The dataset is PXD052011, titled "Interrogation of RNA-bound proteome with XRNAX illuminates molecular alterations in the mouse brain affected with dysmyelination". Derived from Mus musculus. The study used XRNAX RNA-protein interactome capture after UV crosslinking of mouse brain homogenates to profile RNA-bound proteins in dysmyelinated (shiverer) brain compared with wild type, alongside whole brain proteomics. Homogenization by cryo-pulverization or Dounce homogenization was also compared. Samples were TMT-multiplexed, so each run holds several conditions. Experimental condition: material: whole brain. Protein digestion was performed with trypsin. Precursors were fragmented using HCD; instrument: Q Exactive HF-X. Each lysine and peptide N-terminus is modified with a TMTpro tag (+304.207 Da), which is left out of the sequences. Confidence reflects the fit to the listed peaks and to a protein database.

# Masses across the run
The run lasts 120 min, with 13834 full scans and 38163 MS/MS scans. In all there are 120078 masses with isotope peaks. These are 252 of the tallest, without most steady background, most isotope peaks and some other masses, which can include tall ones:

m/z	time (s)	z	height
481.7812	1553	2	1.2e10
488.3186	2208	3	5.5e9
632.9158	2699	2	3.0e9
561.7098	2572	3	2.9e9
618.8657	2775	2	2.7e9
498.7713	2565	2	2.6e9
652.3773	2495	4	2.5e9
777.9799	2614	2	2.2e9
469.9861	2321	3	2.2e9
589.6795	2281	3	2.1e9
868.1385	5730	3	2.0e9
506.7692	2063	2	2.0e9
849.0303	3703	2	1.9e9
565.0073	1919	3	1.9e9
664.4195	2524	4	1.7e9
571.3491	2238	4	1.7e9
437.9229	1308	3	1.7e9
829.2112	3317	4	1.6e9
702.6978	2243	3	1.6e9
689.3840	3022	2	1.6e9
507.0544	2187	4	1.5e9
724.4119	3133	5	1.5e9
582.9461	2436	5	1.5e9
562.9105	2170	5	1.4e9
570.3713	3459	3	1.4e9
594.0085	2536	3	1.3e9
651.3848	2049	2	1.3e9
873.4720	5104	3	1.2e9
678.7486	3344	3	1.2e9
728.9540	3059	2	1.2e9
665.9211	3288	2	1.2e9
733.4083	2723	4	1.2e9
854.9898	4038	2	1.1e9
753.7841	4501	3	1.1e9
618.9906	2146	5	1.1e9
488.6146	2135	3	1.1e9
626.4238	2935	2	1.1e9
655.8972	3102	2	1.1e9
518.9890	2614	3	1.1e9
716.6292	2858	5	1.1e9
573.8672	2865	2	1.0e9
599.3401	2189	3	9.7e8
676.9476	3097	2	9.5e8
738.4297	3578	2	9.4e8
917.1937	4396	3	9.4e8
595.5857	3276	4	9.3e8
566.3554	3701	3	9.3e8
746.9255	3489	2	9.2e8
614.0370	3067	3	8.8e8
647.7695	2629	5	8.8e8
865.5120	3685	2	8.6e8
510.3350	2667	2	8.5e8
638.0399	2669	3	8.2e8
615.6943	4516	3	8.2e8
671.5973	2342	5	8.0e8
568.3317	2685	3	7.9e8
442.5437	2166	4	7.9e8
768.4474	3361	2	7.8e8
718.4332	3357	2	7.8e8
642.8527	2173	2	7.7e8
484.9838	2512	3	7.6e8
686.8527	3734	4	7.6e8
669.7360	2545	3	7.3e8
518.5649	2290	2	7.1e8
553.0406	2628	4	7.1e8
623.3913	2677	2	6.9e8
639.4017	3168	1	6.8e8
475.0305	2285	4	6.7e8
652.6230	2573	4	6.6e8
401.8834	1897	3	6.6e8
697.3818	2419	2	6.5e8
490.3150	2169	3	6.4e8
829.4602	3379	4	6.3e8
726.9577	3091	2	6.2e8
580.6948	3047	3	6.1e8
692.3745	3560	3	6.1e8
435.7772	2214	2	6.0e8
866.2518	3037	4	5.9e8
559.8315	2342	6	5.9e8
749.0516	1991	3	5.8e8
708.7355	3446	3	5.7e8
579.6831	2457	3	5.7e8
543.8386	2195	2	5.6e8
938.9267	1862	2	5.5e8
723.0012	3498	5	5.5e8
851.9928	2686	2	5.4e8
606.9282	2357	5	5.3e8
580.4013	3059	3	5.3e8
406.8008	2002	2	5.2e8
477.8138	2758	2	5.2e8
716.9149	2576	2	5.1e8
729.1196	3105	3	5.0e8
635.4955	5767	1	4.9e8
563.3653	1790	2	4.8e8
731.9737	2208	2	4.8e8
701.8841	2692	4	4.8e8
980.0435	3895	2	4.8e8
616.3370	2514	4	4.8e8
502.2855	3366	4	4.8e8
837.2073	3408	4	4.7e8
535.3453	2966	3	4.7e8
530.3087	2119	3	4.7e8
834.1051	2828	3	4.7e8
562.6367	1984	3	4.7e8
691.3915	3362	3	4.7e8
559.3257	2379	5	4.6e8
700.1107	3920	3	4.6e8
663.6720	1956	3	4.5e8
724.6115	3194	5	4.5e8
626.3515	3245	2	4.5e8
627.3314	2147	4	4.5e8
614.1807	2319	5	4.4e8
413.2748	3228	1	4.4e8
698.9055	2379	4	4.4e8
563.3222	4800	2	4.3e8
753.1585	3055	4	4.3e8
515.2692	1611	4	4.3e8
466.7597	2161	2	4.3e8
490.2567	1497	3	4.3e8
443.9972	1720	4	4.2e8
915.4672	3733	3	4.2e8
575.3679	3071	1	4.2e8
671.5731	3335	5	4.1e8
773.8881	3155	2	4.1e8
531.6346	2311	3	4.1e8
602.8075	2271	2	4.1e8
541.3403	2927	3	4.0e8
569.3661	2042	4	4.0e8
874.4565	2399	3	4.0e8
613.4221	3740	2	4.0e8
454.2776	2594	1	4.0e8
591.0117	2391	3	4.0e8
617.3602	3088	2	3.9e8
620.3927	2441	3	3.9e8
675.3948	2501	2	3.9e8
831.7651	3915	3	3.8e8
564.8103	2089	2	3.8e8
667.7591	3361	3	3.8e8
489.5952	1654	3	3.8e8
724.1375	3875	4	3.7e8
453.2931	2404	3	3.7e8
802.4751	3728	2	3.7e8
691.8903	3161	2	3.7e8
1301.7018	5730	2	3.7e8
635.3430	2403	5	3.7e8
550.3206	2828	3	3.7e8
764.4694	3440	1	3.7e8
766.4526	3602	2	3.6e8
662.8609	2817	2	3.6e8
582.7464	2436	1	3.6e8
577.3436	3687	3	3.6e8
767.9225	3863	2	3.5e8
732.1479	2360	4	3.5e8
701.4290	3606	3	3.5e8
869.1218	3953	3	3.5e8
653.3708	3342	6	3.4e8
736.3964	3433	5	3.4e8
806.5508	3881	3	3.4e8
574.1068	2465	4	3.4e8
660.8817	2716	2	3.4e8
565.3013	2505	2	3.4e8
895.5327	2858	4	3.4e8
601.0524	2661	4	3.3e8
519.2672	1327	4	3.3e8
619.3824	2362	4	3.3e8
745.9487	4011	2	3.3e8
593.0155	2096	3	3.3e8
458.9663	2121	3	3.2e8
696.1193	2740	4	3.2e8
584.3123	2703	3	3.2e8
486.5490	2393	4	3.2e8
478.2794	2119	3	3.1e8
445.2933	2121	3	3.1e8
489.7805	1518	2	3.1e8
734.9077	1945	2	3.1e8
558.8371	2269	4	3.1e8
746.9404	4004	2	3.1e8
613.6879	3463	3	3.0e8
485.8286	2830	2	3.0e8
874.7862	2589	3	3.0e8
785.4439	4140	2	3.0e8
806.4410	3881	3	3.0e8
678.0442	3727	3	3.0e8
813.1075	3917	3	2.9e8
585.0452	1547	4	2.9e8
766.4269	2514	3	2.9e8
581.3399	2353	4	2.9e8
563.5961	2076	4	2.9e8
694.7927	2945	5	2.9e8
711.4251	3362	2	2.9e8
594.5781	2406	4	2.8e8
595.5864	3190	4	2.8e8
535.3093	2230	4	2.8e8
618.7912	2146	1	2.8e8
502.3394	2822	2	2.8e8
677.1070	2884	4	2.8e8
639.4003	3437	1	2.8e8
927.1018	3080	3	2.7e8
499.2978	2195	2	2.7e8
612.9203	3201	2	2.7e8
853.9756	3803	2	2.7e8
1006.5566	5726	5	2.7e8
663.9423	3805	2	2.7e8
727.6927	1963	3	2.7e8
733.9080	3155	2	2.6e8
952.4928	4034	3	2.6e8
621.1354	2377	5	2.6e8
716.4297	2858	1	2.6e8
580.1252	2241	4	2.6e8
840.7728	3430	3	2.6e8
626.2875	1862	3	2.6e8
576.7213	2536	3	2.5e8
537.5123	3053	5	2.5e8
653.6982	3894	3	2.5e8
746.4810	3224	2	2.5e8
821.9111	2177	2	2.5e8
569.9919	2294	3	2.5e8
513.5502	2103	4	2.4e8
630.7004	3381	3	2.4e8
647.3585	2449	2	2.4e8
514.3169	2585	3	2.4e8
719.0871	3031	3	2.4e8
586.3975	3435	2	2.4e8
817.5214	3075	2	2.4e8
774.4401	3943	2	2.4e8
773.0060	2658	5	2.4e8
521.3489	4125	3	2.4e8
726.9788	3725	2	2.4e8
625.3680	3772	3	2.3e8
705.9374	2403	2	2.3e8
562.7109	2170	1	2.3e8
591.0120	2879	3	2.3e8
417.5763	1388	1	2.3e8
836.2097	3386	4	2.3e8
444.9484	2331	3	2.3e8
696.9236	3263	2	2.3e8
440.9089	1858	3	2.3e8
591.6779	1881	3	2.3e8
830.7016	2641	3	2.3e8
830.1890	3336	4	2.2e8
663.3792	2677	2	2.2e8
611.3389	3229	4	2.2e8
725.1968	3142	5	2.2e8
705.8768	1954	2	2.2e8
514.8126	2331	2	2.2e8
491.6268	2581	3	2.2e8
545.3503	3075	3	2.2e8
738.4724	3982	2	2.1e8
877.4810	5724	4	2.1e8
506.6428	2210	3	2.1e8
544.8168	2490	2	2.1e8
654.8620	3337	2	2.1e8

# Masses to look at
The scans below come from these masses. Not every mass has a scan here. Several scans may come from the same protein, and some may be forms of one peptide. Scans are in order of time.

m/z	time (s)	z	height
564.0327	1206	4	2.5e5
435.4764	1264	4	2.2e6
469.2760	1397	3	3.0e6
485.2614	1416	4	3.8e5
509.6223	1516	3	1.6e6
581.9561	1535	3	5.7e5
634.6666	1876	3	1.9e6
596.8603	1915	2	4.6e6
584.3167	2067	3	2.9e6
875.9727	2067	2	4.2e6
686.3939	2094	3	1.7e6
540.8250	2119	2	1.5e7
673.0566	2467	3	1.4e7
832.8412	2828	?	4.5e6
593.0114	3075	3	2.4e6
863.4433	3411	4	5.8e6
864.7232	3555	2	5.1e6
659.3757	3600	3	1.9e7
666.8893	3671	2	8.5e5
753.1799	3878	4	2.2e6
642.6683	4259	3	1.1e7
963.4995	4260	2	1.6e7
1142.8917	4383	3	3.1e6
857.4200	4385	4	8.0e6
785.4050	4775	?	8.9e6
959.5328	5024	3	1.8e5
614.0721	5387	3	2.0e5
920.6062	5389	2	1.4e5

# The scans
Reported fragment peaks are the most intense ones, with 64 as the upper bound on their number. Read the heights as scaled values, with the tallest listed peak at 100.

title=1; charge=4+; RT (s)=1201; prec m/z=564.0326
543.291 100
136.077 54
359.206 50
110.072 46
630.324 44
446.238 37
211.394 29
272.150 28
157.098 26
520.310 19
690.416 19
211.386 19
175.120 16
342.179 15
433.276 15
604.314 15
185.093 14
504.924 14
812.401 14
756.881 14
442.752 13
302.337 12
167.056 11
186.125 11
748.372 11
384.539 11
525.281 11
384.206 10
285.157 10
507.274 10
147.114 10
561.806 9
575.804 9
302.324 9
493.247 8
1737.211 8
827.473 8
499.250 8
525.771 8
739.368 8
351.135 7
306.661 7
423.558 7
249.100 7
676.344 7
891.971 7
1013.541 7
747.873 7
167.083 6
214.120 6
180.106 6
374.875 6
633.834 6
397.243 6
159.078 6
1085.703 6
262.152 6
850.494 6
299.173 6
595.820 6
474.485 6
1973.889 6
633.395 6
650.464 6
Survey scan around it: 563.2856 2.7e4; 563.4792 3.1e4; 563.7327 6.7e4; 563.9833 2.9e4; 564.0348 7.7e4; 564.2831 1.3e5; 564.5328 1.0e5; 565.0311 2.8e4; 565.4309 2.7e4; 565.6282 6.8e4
Possible sequences:
#1 QSLGHGQ[Deamidated]HGSGSGQSPSPSR - firm, 99%
Peaks accounted for: 175.120 (y1), 262.152 (y2), 359.206 (y3), 180.106 (y3^2), 446.238 (y4), 543.291 (y5), 272.150 (y5^2), 630.324 (y6), 433.276 (b1), 520.310 (b2), 633.395 (b3), 690.416 (b4), 827.473 (b5), 442.752 (b6^2), 1013.541 (b7), 507.274 (b7^2), 575.804 (b8^2), 384.206 (b8^3), 604.314 (b9^2), 676.344 (b11^2), 748.372 (b13^2), 499.250 (b13^3), 812.401 (b14^2), 342.179 (y3-NH3), 525.281 (y5-H2O), 306.661 (y6-H2O^2), 739.368 (b13-H2O^2), 157.098 (internal-SP-CO), 167.083 (internal-SP-H2O), 185.093 (internal-SP), 110.072 (Imm-H), 384.539 (b8^3+i)

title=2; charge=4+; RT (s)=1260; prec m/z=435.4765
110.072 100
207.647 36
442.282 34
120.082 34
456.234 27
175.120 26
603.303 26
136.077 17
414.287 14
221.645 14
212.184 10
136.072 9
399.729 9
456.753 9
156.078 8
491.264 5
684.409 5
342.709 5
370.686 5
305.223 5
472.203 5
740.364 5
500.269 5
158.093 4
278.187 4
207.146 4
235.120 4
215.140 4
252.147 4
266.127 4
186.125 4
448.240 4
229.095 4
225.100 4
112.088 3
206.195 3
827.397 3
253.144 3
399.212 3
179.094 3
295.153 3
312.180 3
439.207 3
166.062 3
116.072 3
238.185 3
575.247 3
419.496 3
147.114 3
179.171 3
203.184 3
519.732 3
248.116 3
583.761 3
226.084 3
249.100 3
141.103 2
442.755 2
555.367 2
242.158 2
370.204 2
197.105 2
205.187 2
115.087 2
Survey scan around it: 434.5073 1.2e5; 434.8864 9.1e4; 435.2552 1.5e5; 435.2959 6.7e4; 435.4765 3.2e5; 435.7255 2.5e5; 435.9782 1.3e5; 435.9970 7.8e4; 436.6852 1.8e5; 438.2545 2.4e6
Possible sequences:
#1 HLENNSHFGSHR - firm, 99%
Peaks accounted for: 175.120 (y1), 312.180 (y2), 399.212 (y3), 456.234 (y4), 603.303 (y5), 740.364 (y6), 370.686 (y6^2), 827.397 (y7), 442.282 (b1), 221.645 (b1^2), 555.367 (b2), 278.187 (b2^2), 684.409 (b3), 342.709 (b3^2), 399.729 (b4^2), 456.753 (b5^2), 500.269 (b6^2), 158.093 (y1-NH3), 295.153 (y2-NH3), 439.207 (y4-NH3), 519.732 (y9-NH3^2), 583.761 (y10-H2O^2), 448.240 (b5-NH3^2), 491.264 (b6-H2O^2), 414.287 (a1), 197.105 (internal-SH-CO), 225.100 (internal-SH), 229.095 (internal-NN), 110.072 (Imm-H), 112.088 (Imm-R-NH3), 120.082 (Imm-F)

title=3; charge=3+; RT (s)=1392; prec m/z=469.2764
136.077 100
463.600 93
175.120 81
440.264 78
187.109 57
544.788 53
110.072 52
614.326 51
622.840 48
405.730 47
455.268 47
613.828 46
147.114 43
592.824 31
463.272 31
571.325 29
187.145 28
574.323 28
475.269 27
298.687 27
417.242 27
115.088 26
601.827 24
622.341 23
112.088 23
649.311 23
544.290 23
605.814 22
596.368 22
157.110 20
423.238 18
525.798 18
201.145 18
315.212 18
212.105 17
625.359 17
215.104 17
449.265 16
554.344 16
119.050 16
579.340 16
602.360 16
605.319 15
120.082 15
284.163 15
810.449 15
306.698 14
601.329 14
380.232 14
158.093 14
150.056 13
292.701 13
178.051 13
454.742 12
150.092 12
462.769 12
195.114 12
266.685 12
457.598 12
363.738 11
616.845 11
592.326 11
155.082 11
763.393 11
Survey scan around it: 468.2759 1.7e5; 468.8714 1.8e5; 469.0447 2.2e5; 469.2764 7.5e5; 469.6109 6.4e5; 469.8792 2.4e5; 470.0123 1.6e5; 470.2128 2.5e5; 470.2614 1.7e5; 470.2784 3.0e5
Possible sequences:
#1 SRFDRPPAR - good, 90%
Peaks accounted for: 175.120 (y1), 440.264 (y4), 596.368 (y5), 298.687 (y5^2), 810.449 (b4), 405.730 (b4^2), 157.110 (y1-H2O), 158.093 (y1-NH3), 423.238 (y4-NH3), 579.340 (y5-NH3), 475.269 (b5-NH3^2), 463.272 (parent-H2O^3), 463.600 (parent-NH3^3), 112.088 (Imm-R-NH3), 120.082 (Imm-F)

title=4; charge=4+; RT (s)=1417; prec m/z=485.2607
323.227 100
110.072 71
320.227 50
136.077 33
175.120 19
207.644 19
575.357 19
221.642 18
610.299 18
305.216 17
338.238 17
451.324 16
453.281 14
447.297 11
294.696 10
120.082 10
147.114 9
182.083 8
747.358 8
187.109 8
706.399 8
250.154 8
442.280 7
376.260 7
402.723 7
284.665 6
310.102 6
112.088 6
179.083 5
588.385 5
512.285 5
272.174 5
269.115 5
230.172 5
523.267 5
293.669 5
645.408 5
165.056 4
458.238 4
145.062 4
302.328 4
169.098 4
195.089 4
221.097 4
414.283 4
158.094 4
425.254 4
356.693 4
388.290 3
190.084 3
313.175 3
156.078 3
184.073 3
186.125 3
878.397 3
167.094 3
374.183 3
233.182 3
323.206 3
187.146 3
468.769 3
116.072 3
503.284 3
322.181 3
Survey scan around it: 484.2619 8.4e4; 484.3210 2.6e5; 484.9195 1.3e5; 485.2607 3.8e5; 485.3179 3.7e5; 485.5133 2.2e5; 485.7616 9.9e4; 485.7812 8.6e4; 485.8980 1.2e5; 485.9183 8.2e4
Possible sequences:
#1 HGSGSGQSSGFGHK - firm, 99%
Peaks accounted for: 451.324 (y1), 588.385 (y2), 294.696 (y2^2), 645.408 (y3), 323.206 (y3^2), 425.254 (y5^2), 468.769 (y6^2), 512.285 (y7^2), 442.280 (b1), 221.642 (b1^2), 250.154 (b2^2), 293.669 (b3^2), 322.181 (b4^2), 458.238 (b7^2), 503.284 (y7-H2O^2), 284.665 (b3-H2O^2), 313.175 (b4-H2O^2), 356.693 (b5-H2O^2), 414.283 (a1), 110.072 (Imm-H), 120.082 (Imm-F), 305.216 (cleaved tag)
Probable co-eluting peptide: AAQMHSGYQR, charge 3, m/z 484.92; its peaks: 175.120 (y1), 523.267 (y4), 610.299 (y5), 706.399 (b4), 747.358 (y6), 878.397 (y7)

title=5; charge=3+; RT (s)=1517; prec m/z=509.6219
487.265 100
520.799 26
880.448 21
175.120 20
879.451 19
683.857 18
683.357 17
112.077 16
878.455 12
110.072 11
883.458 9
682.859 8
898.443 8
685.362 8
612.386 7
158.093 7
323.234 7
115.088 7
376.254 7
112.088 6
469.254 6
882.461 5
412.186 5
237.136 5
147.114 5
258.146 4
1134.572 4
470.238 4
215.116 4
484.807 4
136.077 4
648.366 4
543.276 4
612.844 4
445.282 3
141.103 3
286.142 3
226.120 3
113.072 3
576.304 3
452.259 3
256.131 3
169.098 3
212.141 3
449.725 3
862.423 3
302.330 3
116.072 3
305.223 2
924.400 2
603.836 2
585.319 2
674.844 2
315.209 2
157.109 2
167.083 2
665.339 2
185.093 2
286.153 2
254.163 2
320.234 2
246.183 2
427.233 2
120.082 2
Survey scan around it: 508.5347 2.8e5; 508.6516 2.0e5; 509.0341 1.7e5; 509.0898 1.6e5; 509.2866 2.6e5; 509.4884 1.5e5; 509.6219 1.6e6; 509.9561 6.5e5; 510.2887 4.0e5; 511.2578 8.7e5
Possible sequences:
#1 APRPQADPSAGR - firm, 99%
Peaks accounted for: 175.120 (y1), 487.265 (y5), 898.443 (y9), 449.725 (y9^2), 576.304 (y11^2), 376.254 (b1), 315.209 (b3^2), 520.799 (b7^2), 612.844 (b9^2), 648.366 (b10^2), 157.109 (y1-H2O), 158.093 (y1-NH3), 215.116 (y2-NH3), 286.153 (y3-NH3), 469.254 (y5-H2O), 470.238 (y5-NH3), 1134.572 (y11-NH3), 612.386 (b3-NH3), 603.836 (b9-H2O^2), 167.083 (internal-PS-H2O), 185.093 (internal-PS), 226.120 (internal-PQ), 254.163 (internal-PR), 256.131 (internal-PSA), 412.186 (internal-PQAD), 665.339 (internal-PRPQAD), 112.088 (Imm-R-NH3)

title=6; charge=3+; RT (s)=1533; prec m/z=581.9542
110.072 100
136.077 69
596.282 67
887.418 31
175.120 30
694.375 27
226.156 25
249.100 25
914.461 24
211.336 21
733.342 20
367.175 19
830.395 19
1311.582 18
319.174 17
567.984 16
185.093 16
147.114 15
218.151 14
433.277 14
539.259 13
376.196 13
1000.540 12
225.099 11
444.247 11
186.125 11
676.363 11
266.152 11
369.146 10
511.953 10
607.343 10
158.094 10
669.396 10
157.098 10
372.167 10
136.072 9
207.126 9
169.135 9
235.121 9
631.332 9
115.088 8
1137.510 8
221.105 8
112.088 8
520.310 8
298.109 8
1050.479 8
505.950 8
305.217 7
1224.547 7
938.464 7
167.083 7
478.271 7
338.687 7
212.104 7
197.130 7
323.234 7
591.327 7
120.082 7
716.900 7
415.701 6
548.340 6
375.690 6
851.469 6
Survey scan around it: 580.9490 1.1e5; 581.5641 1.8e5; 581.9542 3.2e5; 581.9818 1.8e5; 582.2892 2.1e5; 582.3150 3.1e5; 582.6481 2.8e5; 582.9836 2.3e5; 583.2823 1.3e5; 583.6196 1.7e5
Possible sequences:
#1 QSSSYGPHGYGSGR - firm, 99%
Peaks accounted for: 175.120 (y1), 319.174 (y3), 376.196 (y4), 539.259 (y5), 596.282 (y6), 733.342 (y7), 367.175 (y7^2), 830.395 (y8), 415.701 (y8^2), 887.418 (y9), 1050.479 (y10), 1137.510 (y11), 1224.547 (y12), 1311.582 (y13), 433.277 (b1), 520.310 (b2), 607.343 (b3), 694.375 (b4), 914.461 (b6), 158.094 (y1-NH3), 676.363 (b4-H2O), 207.126 (internal-PH-CO), 235.121 (internal-PH), 110.072 (Imm-H), 112.088 (Imm-R-NH3), 136.077 (Imm-Y), 305.217 (cleaved tag)

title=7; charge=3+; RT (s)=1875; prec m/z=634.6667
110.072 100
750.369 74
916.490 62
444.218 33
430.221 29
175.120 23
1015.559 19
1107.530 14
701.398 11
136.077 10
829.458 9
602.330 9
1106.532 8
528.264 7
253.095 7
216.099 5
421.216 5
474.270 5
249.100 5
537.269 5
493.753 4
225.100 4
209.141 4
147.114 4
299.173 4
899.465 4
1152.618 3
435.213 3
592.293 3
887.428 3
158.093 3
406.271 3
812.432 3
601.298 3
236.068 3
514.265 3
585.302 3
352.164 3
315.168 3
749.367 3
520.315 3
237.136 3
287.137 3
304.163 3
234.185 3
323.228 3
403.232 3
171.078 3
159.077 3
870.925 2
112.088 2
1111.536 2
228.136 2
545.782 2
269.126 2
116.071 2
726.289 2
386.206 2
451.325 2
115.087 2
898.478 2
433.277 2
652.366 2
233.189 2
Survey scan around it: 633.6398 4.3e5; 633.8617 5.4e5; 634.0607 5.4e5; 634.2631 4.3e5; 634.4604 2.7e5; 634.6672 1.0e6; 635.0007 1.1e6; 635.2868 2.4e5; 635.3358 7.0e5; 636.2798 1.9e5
Possible sequences:
#1 TNDDHVSQVQAVER - firm, 99%
Peaks accounted for: 175.120 (y1), 304.163 (y2), 403.232 (y3), 474.270 (y4), 602.330 (y5), 701.398 (y6), 829.458 (y7), 916.490 (y8), 1015.559 (y9), 1152.618 (y10), 520.315 (b2), 750.369 (b4), 887.428 (b5), 444.218 (b5^2), 493.753 (b6^2), 537.269 (b7^2), 601.298 (b8^2), 158.093 (y1-NH3), 287.137 (y2-NH3), 386.206 (y3-NH3), 585.302 (y5-NH3), 812.432 (y7-NH3), 898.478 (y8-H2O), 899.465 (y8-NH3), 435.213 (b5-H2O^2), 528.264 (b7-H2O^2), 592.293 (b8-H2O^2), 209.141 (internal-HV-CO), 216.099 (internal-SQ), 225.100 (internal-DH-CO), 228.136 (internal-QV), 237.136 (internal-HV), 253.095 (internal-DH), 299.173 (internal-VQA), 315.168 (internal-VSQ), 352.164 (internal-DHV), 110.072 (Imm-H), 112.088 (Imm-R-NH3)

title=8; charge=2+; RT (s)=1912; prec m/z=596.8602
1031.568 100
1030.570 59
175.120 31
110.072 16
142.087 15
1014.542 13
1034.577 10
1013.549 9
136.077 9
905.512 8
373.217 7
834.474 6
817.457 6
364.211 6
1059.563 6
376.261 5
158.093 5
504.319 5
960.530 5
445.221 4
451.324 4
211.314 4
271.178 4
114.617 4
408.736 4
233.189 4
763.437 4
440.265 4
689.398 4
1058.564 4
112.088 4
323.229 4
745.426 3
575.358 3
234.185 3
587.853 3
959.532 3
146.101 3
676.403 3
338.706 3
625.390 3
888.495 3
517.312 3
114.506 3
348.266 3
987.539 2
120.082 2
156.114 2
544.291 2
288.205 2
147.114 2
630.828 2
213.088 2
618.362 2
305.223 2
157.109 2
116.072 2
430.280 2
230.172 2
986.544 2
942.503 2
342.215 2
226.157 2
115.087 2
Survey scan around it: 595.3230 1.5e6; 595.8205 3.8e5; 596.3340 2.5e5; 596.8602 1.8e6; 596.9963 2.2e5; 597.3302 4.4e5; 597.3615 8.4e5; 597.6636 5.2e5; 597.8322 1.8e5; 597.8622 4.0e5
Possible sequences:
#1 AQATSAALR - firm, 99%
Peaks accounted for: 175.120 (y1), 288.205 (y2), 430.280 (y4), 517.312 (y5), 618.362 (y6), 689.398 (y7), 817.457 (y8), 376.261 (b1), 504.319 (b2), 575.358 (b3), 676.403 (b4), 763.437 (b5), 834.474 (b6), 905.512 (b7), 157.109 (y1-H2O), 158.093 (y1-NH3), 271.178 (y2-NH3), 342.215 (y3-NH3), 745.426 (b5-H2O), 587.853 (parent-H2O^2), 112.088 (Imm-R-NH3)

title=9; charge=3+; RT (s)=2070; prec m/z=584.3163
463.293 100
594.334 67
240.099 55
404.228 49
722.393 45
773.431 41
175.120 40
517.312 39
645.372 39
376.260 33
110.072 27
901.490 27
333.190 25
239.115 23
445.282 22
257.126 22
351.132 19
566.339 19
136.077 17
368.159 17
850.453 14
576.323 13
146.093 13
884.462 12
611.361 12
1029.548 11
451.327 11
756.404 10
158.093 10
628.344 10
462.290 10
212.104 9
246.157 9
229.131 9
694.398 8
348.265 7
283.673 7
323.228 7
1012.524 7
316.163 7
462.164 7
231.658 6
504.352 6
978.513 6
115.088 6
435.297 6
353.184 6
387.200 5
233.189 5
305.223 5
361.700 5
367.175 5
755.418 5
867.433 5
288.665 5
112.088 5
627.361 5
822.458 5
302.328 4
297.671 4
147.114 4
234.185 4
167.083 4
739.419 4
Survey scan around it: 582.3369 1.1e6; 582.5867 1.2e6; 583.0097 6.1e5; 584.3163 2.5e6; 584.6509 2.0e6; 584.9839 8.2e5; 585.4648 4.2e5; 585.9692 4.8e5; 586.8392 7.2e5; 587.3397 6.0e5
Possible sequences:
#1 ASMQQQQQLASAR - firm, 99%
Peaks accounted for: 175.120 (y1), 246.157 (y2), 333.190 (y3), 404.228 (y4), 517.312 (y5), 645.372 (y6), 773.431 (y7), 901.490 (y8), 1029.548 (y9), 594.334 (b3), 722.393 (b4), 850.453 (b5), 978.513 (b6), 158.093 (y1-NH3), 229.131 (y2-NH3), 316.163 (y3-NH3), 387.200 (y4-NH3), 627.361 (y6-H2O), 628.344 (y6-NH3), 755.418 (y7-H2O), 756.404 (y7-NH3), 884.462 (y8-NH3), 1012.524 (y9-NH3), 257.126 (internal-QQ), 112.088 (Imm-R-NH3)

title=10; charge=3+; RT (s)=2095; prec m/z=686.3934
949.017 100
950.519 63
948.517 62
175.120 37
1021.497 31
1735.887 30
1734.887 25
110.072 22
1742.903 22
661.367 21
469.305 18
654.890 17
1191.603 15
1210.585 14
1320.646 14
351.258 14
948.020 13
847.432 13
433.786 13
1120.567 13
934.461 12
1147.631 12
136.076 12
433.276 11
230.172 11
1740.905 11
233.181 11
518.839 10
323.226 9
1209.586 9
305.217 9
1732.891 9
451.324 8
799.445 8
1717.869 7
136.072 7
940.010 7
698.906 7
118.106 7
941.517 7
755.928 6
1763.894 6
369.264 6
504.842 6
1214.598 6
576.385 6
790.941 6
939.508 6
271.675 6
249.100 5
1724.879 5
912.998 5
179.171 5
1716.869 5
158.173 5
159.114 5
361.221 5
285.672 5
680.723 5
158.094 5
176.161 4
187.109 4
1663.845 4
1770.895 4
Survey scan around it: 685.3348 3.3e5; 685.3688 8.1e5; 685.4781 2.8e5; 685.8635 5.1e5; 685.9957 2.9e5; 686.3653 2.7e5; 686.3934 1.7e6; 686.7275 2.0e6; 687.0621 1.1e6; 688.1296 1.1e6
Possible sequences:
#1 KEAVSSGEGGSVSVR - firm, 99%
Peaks accounted for: 175.120 (y1), 361.221 (y3), 661.367 (y7), 847.432 (y9), 934.461 (y10), 1021.497 (y11), 1120.567 (y12), 1191.603 (y13), 1320.646 (y14), 369.264 (b1^2), 433.786 (b2^2), 469.305 (b3^2), 518.839 (b4^2), 698.906 (b8^2), 755.928 (b10^2), 799.445 (b11^2), 158.094 (y1-NH3), 680.723 (parent-NH3^3), 305.217 (cleaved tag)

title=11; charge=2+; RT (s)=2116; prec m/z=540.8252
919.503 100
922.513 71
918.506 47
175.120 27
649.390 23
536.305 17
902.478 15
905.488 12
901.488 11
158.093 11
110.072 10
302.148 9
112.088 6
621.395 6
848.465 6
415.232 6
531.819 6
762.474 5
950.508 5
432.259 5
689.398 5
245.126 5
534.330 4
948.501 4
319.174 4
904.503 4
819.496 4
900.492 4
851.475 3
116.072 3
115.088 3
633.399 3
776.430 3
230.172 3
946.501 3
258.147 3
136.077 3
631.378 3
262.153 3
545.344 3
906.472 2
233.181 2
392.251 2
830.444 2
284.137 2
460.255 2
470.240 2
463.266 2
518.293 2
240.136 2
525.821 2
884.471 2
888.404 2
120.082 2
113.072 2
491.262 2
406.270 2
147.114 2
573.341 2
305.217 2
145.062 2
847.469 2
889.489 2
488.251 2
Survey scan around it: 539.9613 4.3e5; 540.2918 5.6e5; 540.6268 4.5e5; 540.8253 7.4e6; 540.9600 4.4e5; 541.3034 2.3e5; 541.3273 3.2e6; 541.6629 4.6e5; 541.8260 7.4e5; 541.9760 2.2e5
Possible sequences:
#1 SGSIIGSR - firm, 99%
Peaks accounted for: 175.120 (y1), 262.153 (y2), 319.174 (y3), 432.259 (y4), 545.344 (y5), 689.398 (y7), 392.251 (b1), 536.305 (b3), 649.390 (b4), 762.474 (b5), 819.496 (b6), 158.093 (y1-NH3), 245.126 (y2-NH3), 302.148 (y3-NH3), 415.232 (y4-NH3), 518.293 (b3-H2O), 631.378 (b4-H2O), 621.395 (a4), 531.819 (parent-H2O^2), 240.136 (internal-GSI-H2O), 258.147 (internal-GSI), 112.088 (Imm-R-NH3), 305.217 (cleaved tag)

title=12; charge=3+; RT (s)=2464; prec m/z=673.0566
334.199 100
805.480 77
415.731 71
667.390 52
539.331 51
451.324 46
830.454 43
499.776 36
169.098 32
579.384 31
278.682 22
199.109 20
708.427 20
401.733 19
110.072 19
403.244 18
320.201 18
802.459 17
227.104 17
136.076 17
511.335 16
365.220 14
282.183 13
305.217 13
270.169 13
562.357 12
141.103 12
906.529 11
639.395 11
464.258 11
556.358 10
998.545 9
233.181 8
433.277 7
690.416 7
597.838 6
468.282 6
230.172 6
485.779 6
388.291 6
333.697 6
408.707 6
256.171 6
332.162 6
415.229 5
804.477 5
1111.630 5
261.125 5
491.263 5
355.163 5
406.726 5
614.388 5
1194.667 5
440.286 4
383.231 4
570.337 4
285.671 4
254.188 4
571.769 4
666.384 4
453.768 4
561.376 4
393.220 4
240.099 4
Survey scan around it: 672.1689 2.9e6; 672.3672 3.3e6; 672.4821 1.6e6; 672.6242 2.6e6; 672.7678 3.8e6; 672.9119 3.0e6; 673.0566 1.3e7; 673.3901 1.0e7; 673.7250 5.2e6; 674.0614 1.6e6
Possible sequences:
#1 PHQYPALTPEQK - fair, 75%
Peaks accounted for: 451.324 (y1), 579.384 (y2), 708.427 (y3), 805.480 (y4), 403.244 (y4^2), 906.529 (y5), 453.768 (y5^2), 539.331 (b2), 270.169 (b2^2), 667.390 (b3), 334.199 (b3^2), 830.454 (b4), 415.731 (b4^2), 464.258 (b5^2), 998.545 (b6), 499.776 (b6^2), 1111.630 (b7), 561.376 (y2-H2O), 562.357 (y2-NH3), 690.416 (y3-H2O), 406.726 (b4-H2O^2), 491.263 (b6-NH3^2), 1194.667 (b8-H2O), 597.838 (b8-H2O^2), 511.335 (a2), 639.395 (a3), 802.459 (a4), 141.103 (internal-PA-CO), 169.098 (internal-PA), 199.109 (internal-TP), 227.104 (internal-PE), 261.125 (internal-YP), 282.183 (internal-PAL), 332.162 (internal-YPA), 355.163 (internal-PEQ), 383.231 (internal-PALT), 110.072 (Imm-H), 136.076 (Imm-Y), 305.217 (cleaved tag)

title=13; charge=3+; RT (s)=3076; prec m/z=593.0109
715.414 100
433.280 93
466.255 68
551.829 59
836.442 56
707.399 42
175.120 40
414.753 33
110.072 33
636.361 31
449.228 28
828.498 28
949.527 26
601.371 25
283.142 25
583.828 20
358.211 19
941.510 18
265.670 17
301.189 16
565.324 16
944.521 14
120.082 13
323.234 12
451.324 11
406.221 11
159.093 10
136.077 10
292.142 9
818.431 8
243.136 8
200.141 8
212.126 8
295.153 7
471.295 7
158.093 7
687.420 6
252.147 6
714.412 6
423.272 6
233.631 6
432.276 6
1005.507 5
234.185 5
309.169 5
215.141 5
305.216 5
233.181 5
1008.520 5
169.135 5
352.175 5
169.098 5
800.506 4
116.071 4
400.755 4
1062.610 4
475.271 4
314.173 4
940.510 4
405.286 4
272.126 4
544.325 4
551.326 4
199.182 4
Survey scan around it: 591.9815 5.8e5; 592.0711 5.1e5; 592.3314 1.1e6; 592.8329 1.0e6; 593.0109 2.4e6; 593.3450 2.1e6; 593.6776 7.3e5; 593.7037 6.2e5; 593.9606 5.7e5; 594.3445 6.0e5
Possible sequences:
#1 QPANILEAAVPGHR - firm, 99%
Peaks accounted for: 175.120 (y1), 466.255 (y4), 233.631 (y4^2), 565.324 (y5), 636.361 (y6), 707.399 (y7), 836.442 (y8), 949.527 (y9), 475.271 (y9^2), 1062.610 (y10), 433.280 (b1), 601.371 (b3), 715.414 (b4), 828.498 (b5), 158.093 (y1-NH3), 295.153 (y2-NH3), 352.175 (y3-NH3), 449.228 (y4-NH3), 818.431 (y8-H2O), 169.098 (internal-PA), 215.141 (internal-LE-CO), 243.136 (internal-LE), 272.126 (internal-EAA), 283.142 (internal-PAN), 292.142 (internal-PGH), 314.173 (internal-LEA), 110.072 (Imm-H), 305.216 (cleaved tag)

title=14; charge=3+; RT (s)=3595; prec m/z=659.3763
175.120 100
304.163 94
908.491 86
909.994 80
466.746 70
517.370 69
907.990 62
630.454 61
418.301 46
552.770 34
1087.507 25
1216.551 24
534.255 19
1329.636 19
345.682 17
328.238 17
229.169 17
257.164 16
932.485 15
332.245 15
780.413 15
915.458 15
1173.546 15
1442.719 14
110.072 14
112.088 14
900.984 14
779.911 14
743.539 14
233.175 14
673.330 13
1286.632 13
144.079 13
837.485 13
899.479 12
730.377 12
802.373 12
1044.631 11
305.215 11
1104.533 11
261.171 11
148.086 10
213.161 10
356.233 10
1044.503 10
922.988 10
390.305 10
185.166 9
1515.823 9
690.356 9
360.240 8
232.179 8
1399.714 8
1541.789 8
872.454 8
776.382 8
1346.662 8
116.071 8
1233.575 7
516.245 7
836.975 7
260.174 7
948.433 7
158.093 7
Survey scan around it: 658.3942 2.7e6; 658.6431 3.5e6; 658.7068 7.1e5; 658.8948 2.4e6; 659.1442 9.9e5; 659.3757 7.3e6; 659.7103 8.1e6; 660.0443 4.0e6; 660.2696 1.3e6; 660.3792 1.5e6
Possible sequences:
#1 LVIIEGDLERTEER - firm, 99%
Peaks accounted for: 175.120 (y1), 304.163 (y2), 534.255 (y4), 690.356 (y5), 345.682 (y5^2), 932.485 (y7), 466.746 (y7^2), 1104.533 (y9), 552.770 (y9^2), 1233.575 (y10), 1346.662 (y11), 730.377 (y12^2), 779.911 (y13^2), 418.301 (b1), 517.370 (b2), 630.454 (b3), 743.539 (b4), 1044.631 (b7), 836.975 (b12^2), 158.093 (y1-NH3), 516.245 (y4-H2O), 673.330 (y5-NH3), 802.373 (y6-NH3), 915.458 (y7-NH3), 1087.507 (y9-NH3), 1216.551 (y10-NH3), 1329.636 (y11-NH3), 1442.719 (y12-NH3), 1541.789 (y13-NH3), 390.305 (a1), 185.166 (internal-VI-CO), 213.161 (internal-VI), 112.088 (Imm-R-NH3), 305.215 (cleaved tag), 780.413 (y13^2+i)

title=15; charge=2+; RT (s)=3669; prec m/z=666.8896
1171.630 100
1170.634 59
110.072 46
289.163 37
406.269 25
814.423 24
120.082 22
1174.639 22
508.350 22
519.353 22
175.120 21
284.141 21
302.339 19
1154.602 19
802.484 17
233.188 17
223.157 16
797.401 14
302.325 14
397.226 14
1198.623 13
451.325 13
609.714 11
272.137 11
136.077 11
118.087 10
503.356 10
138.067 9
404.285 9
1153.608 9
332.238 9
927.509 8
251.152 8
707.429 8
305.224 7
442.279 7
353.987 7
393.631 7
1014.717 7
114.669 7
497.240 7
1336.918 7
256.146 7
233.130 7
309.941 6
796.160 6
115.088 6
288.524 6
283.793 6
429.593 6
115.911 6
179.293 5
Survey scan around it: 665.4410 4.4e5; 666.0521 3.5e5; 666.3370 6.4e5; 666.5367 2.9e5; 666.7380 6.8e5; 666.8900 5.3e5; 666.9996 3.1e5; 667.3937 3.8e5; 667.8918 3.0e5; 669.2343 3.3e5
Possible sequences:
#1 TIPWLENR - fair, 75%
Peaks accounted for: 175.120 (y1), 289.163 (y2), 814.423 (y6), 927.509 (y7), 406.269 (b1), 519.353 (b2), 802.484 (b4), 272.137 (y2-NH3), 797.401 (y6-NH3), 397.226 (internal-IPW)

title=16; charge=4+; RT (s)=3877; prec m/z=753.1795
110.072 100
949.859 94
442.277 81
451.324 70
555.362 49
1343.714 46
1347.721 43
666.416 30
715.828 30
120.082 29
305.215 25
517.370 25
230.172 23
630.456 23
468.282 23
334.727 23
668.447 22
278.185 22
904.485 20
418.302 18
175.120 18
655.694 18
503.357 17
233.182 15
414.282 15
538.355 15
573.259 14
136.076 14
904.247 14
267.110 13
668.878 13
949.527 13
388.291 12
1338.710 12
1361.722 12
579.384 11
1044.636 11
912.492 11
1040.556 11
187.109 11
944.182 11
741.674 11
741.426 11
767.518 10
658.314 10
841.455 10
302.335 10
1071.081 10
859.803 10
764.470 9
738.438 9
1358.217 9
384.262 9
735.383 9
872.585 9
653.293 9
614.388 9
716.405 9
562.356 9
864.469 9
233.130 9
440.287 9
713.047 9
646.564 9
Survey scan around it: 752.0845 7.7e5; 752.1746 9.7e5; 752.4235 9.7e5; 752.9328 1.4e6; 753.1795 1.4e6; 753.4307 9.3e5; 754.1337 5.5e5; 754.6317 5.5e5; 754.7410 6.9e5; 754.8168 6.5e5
Possible sequences:
#1 LVIIEGDLERTEERAELAESK isolated at M+1 - firm, 99%
Peaks accounted for: 451.324 (y1), 538.355 (y2), 738.438 (y4), 668.878 (y9^2), 655.694 (y14^3), 1040.556 (y15^2), 713.047 (y16^3), 864.469 (y20^3), 418.302 (b1), 517.370 (b2), 630.456 (b3), 872.585 (b5), 1044.636 (b7), 1071.081 (b16-NH3^2), 305.215 (cleaved tag)

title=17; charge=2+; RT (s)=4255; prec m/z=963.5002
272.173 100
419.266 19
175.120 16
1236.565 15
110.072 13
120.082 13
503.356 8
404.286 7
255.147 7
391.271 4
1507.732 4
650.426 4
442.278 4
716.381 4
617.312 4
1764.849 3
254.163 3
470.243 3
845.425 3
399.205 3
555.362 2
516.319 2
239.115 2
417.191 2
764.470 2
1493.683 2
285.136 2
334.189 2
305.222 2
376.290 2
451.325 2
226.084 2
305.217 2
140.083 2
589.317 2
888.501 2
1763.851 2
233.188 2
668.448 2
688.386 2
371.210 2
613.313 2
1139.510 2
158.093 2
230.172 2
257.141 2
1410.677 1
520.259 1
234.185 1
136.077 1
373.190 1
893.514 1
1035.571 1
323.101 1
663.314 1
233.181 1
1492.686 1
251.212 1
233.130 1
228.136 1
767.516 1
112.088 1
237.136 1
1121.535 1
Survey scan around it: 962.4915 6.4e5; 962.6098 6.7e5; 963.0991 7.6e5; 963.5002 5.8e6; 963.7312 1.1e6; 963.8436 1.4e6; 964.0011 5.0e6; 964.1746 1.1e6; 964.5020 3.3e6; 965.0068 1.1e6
Possible sequences:
#1 NPPGFAFVEFEDPR - firm, 99%
Peaks accounted for: 175.120 (y1), 272.173 (y2), 663.314 (y5), 1410.677 (y12), 1507.732 (y13), 516.319 (b2), 888.501 (b6), 1035.571 (b7), 158.093 (y1-NH3), 254.163 (y2-H2O), 255.147 (y2-NH3), 373.190 (internal-PGFA), 399.205 (internal-PPGF), 470.243 (internal-PPGFA), 520.259 (internal-PGFAF), 617.312 (internal-PPGFAF), 112.088 (Imm-R-NH3), 120.082 (Imm-F), 305.217 (cleaved tag)

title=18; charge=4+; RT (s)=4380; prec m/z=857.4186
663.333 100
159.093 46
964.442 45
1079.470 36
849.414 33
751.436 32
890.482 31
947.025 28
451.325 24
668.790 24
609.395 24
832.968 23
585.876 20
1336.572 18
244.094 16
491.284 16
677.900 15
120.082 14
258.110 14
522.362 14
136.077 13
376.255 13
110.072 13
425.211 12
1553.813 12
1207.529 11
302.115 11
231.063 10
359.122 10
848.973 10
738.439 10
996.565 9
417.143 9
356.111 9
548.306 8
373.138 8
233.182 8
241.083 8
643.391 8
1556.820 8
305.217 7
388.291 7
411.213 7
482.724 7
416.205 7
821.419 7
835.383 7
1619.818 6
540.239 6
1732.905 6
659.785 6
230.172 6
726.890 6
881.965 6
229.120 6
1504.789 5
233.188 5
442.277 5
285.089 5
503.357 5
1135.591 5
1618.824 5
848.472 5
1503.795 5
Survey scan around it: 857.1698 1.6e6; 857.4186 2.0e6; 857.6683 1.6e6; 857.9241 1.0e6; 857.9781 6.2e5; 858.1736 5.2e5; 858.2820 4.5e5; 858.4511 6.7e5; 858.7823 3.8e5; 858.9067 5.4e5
Possible sequences:
#1 SGAAEEDDSGVEVYYREGEDEVGEPK isolated at M+2 - tentative, 45%
Peaks accounted for: 451.325 (y1), 849.414 (b6), 964.442 (b7), 1079.470 (b8), 136.077 (Imm-Y), 305.217 (cleaved tag)

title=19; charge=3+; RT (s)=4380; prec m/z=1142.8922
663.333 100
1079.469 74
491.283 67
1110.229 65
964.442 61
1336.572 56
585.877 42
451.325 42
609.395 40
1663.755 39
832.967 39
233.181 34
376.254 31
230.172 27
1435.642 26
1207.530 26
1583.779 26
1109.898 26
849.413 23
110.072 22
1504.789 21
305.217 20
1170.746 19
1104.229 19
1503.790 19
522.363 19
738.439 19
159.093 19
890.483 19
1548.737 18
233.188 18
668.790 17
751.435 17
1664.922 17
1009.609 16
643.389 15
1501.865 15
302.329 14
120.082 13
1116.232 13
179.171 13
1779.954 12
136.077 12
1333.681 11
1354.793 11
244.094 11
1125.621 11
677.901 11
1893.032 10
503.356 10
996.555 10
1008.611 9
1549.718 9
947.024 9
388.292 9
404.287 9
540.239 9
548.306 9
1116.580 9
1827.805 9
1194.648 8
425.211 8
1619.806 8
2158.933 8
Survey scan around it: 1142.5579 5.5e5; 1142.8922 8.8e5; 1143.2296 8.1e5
Possible sequences:
#1 SGAAEEDDSGVEVYYREGEDEVGEPK isolated at M+2 - tentative, 45%
Peaks accounted for: 451.325 (y1), 849.413 (b6), 964.442 (b7), 1079.469 (b8), 136.077 (Imm-Y), 305.217 (cleaved tag)

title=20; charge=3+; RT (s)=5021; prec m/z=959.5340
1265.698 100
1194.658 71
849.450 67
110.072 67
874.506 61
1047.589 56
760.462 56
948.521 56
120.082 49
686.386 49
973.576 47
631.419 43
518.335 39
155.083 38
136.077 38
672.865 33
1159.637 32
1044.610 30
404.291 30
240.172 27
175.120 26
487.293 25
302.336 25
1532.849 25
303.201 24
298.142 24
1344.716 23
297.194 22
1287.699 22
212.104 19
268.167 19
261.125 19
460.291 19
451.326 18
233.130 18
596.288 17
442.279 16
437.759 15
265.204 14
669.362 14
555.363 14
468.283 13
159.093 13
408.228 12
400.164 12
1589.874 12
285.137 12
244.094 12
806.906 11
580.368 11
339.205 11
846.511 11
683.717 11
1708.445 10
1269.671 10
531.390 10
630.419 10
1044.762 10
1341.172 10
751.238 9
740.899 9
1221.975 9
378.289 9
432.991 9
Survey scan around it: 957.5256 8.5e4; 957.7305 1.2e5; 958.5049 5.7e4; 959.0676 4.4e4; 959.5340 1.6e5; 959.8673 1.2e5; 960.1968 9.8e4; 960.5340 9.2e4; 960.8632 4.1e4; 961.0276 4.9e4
Possible sequences:
#1 VNIENVADQGPGIAFVVYPEALTR - firm, 99%
Peaks accounted for: 175.120 (y1), 460.291 (y4), 686.386 (y6), 849.450 (y7), 948.521 (y8), 1047.589 (y9), 1194.658 (y10), 1265.698 (y11), 1532.849 (y14), 1589.874 (y15), 404.291 (b1), 518.335 (b2), 631.419 (b3), 760.462 (b4), 874.506 (b5), 973.576 (b6), 1044.610 (b7), 1159.637 (b8), 1287.699 (b9), 1344.716 (b10), 442.279 (y4-H2O), 669.362 (y6-NH3), 1269.671 (b9-H2O), 846.511 (a5), 155.083 (internal-GP), 212.104 (internal-GPG), 233.130 (internal-YP-CO), 244.094 (internal-EN), 261.125 (internal-YP), 268.167 (internal-PGI), 298.142 (internal-PEA), 339.205 (internal-PGIA), 120.082 (Imm-F), 136.077 (Imm-Y)

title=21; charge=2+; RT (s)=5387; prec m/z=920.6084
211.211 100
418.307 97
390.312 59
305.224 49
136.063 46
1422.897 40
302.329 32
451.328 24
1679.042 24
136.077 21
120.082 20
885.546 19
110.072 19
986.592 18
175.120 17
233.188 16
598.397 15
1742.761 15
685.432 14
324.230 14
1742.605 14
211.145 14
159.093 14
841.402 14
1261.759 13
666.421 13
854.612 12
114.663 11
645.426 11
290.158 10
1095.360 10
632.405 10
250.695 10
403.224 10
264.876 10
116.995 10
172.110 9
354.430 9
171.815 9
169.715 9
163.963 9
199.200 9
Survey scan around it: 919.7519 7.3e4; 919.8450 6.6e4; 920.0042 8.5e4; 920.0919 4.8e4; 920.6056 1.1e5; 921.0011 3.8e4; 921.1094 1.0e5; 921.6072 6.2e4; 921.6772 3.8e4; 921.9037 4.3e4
Possible sequences:
#1 IPLLLTSLSFK - firm, 99%
Peaks accounted for: 451.328 (y1), 598.397 (y2), 685.432 (y3), 885.546 (y5), 986.592 (y6), 1422.897 (y10), 418.307 (b1), 854.612 (b5), 390.312 (a1), 120.082 (Imm-F)

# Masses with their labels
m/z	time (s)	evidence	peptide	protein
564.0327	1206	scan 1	QSLGHGQ[Deamidated]HGSGSGQSPSPSR	HRNR of Homo sapiens, a contaminant
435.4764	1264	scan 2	HLENNSHFGSHR	Dhx9
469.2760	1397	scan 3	SRFDRPPAR	Srsf7
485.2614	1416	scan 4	HGSGSGQSSGFGHK	HRNR of Homo sapiens, a contaminant
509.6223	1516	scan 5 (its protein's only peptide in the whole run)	APRPQADPSAGR	Wfs1 (rests on one peptide)
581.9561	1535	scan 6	QSSSYGPHGYGSGR	HRNR of Homo sapiens, a contaminant
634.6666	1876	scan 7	TNDDHVSQVQAVER	Iqsec2
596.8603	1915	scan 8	AQATSAALR	Slc6a5
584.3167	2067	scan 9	ASMQQQQQLASAR	Chtop
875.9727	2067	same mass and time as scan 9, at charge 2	ASMQQQQQLASAR	Chtop
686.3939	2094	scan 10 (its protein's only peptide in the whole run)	KEAVSSGEGGSVSVR	Gprin1 (rests on one peptide)
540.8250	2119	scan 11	SGSIIGSR	Srsf7
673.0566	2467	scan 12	PHQYPALTPEQK (uncertain)	-
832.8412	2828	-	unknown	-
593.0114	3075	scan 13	QPANILEAAVPGHR	Slc6a5
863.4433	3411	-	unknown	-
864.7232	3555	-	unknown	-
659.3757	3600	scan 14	LVIIEGDLERTEER	Tpm3
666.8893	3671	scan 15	TIPWLENR (uncertain)	Actn1 (or a close relative), if the peptide is right
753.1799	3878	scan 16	LVIIEGDLERTEERAELAESK isolated at M+1	Tpm3
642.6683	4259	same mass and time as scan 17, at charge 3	NPPGFAFVEFEDPR	Srsf7 (or a close relative)
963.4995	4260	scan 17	NPPGFAFVEFEDPR	Srsf7 (or a close relative)
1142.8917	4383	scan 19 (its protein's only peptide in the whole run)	SGAAEEDDSGVEVYYREGEDEVGEPK isolated at M+2 (only a guess)	Pdcd11, if the peptide is right (rests on one peptide)
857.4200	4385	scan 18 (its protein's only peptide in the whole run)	SGAAEEDDSGVEVYYREGEDEVGEPK isolated at M+2 (only a guess)	Pdcd11, if the peptide is right (rests on one peptide)
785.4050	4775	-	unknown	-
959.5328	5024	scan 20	VNIENVADQGPGIAFVVYPEALTR	Slc6a5
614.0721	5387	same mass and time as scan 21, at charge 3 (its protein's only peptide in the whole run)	IPLLLTSLSFK	Pdcd11 (rests on one peptide)
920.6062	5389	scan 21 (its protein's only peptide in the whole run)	IPLLLTSLSFK	Pdcd11 (rests on one peptide)

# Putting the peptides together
- Scans 1, 4 and 6: 3 peptides of Hornerin (HRNR, Q86YZ3, Homo sapiens), a common contaminant. These scans cover residues 554-567, 922-935 and 992-1011 of its 2850 residues.
- Scans 3, 11 and 17: 3 peptides of Serine/arginine-rich splicing factor 7 (Srsf7, Q8BL97). These scans cover residues 74-87, 118-126 and 210-217 of its 267 residues. 1 of the peptides could also come from a close relative.
- Scans 8, 13 and 20: 3 peptides of Sodium- and chloride-dependent glycine transporter 2 (Slc6a5, Q761V0). These scans cover residues 12-25, 89-97 and 535-558 of its 799 residues.
- Scans 14 and 16: 2 peptides of Tropomyosin 3, gamma (Tpm3, D3Z6I8). These scans cover residues 133-153 of its 247 residues.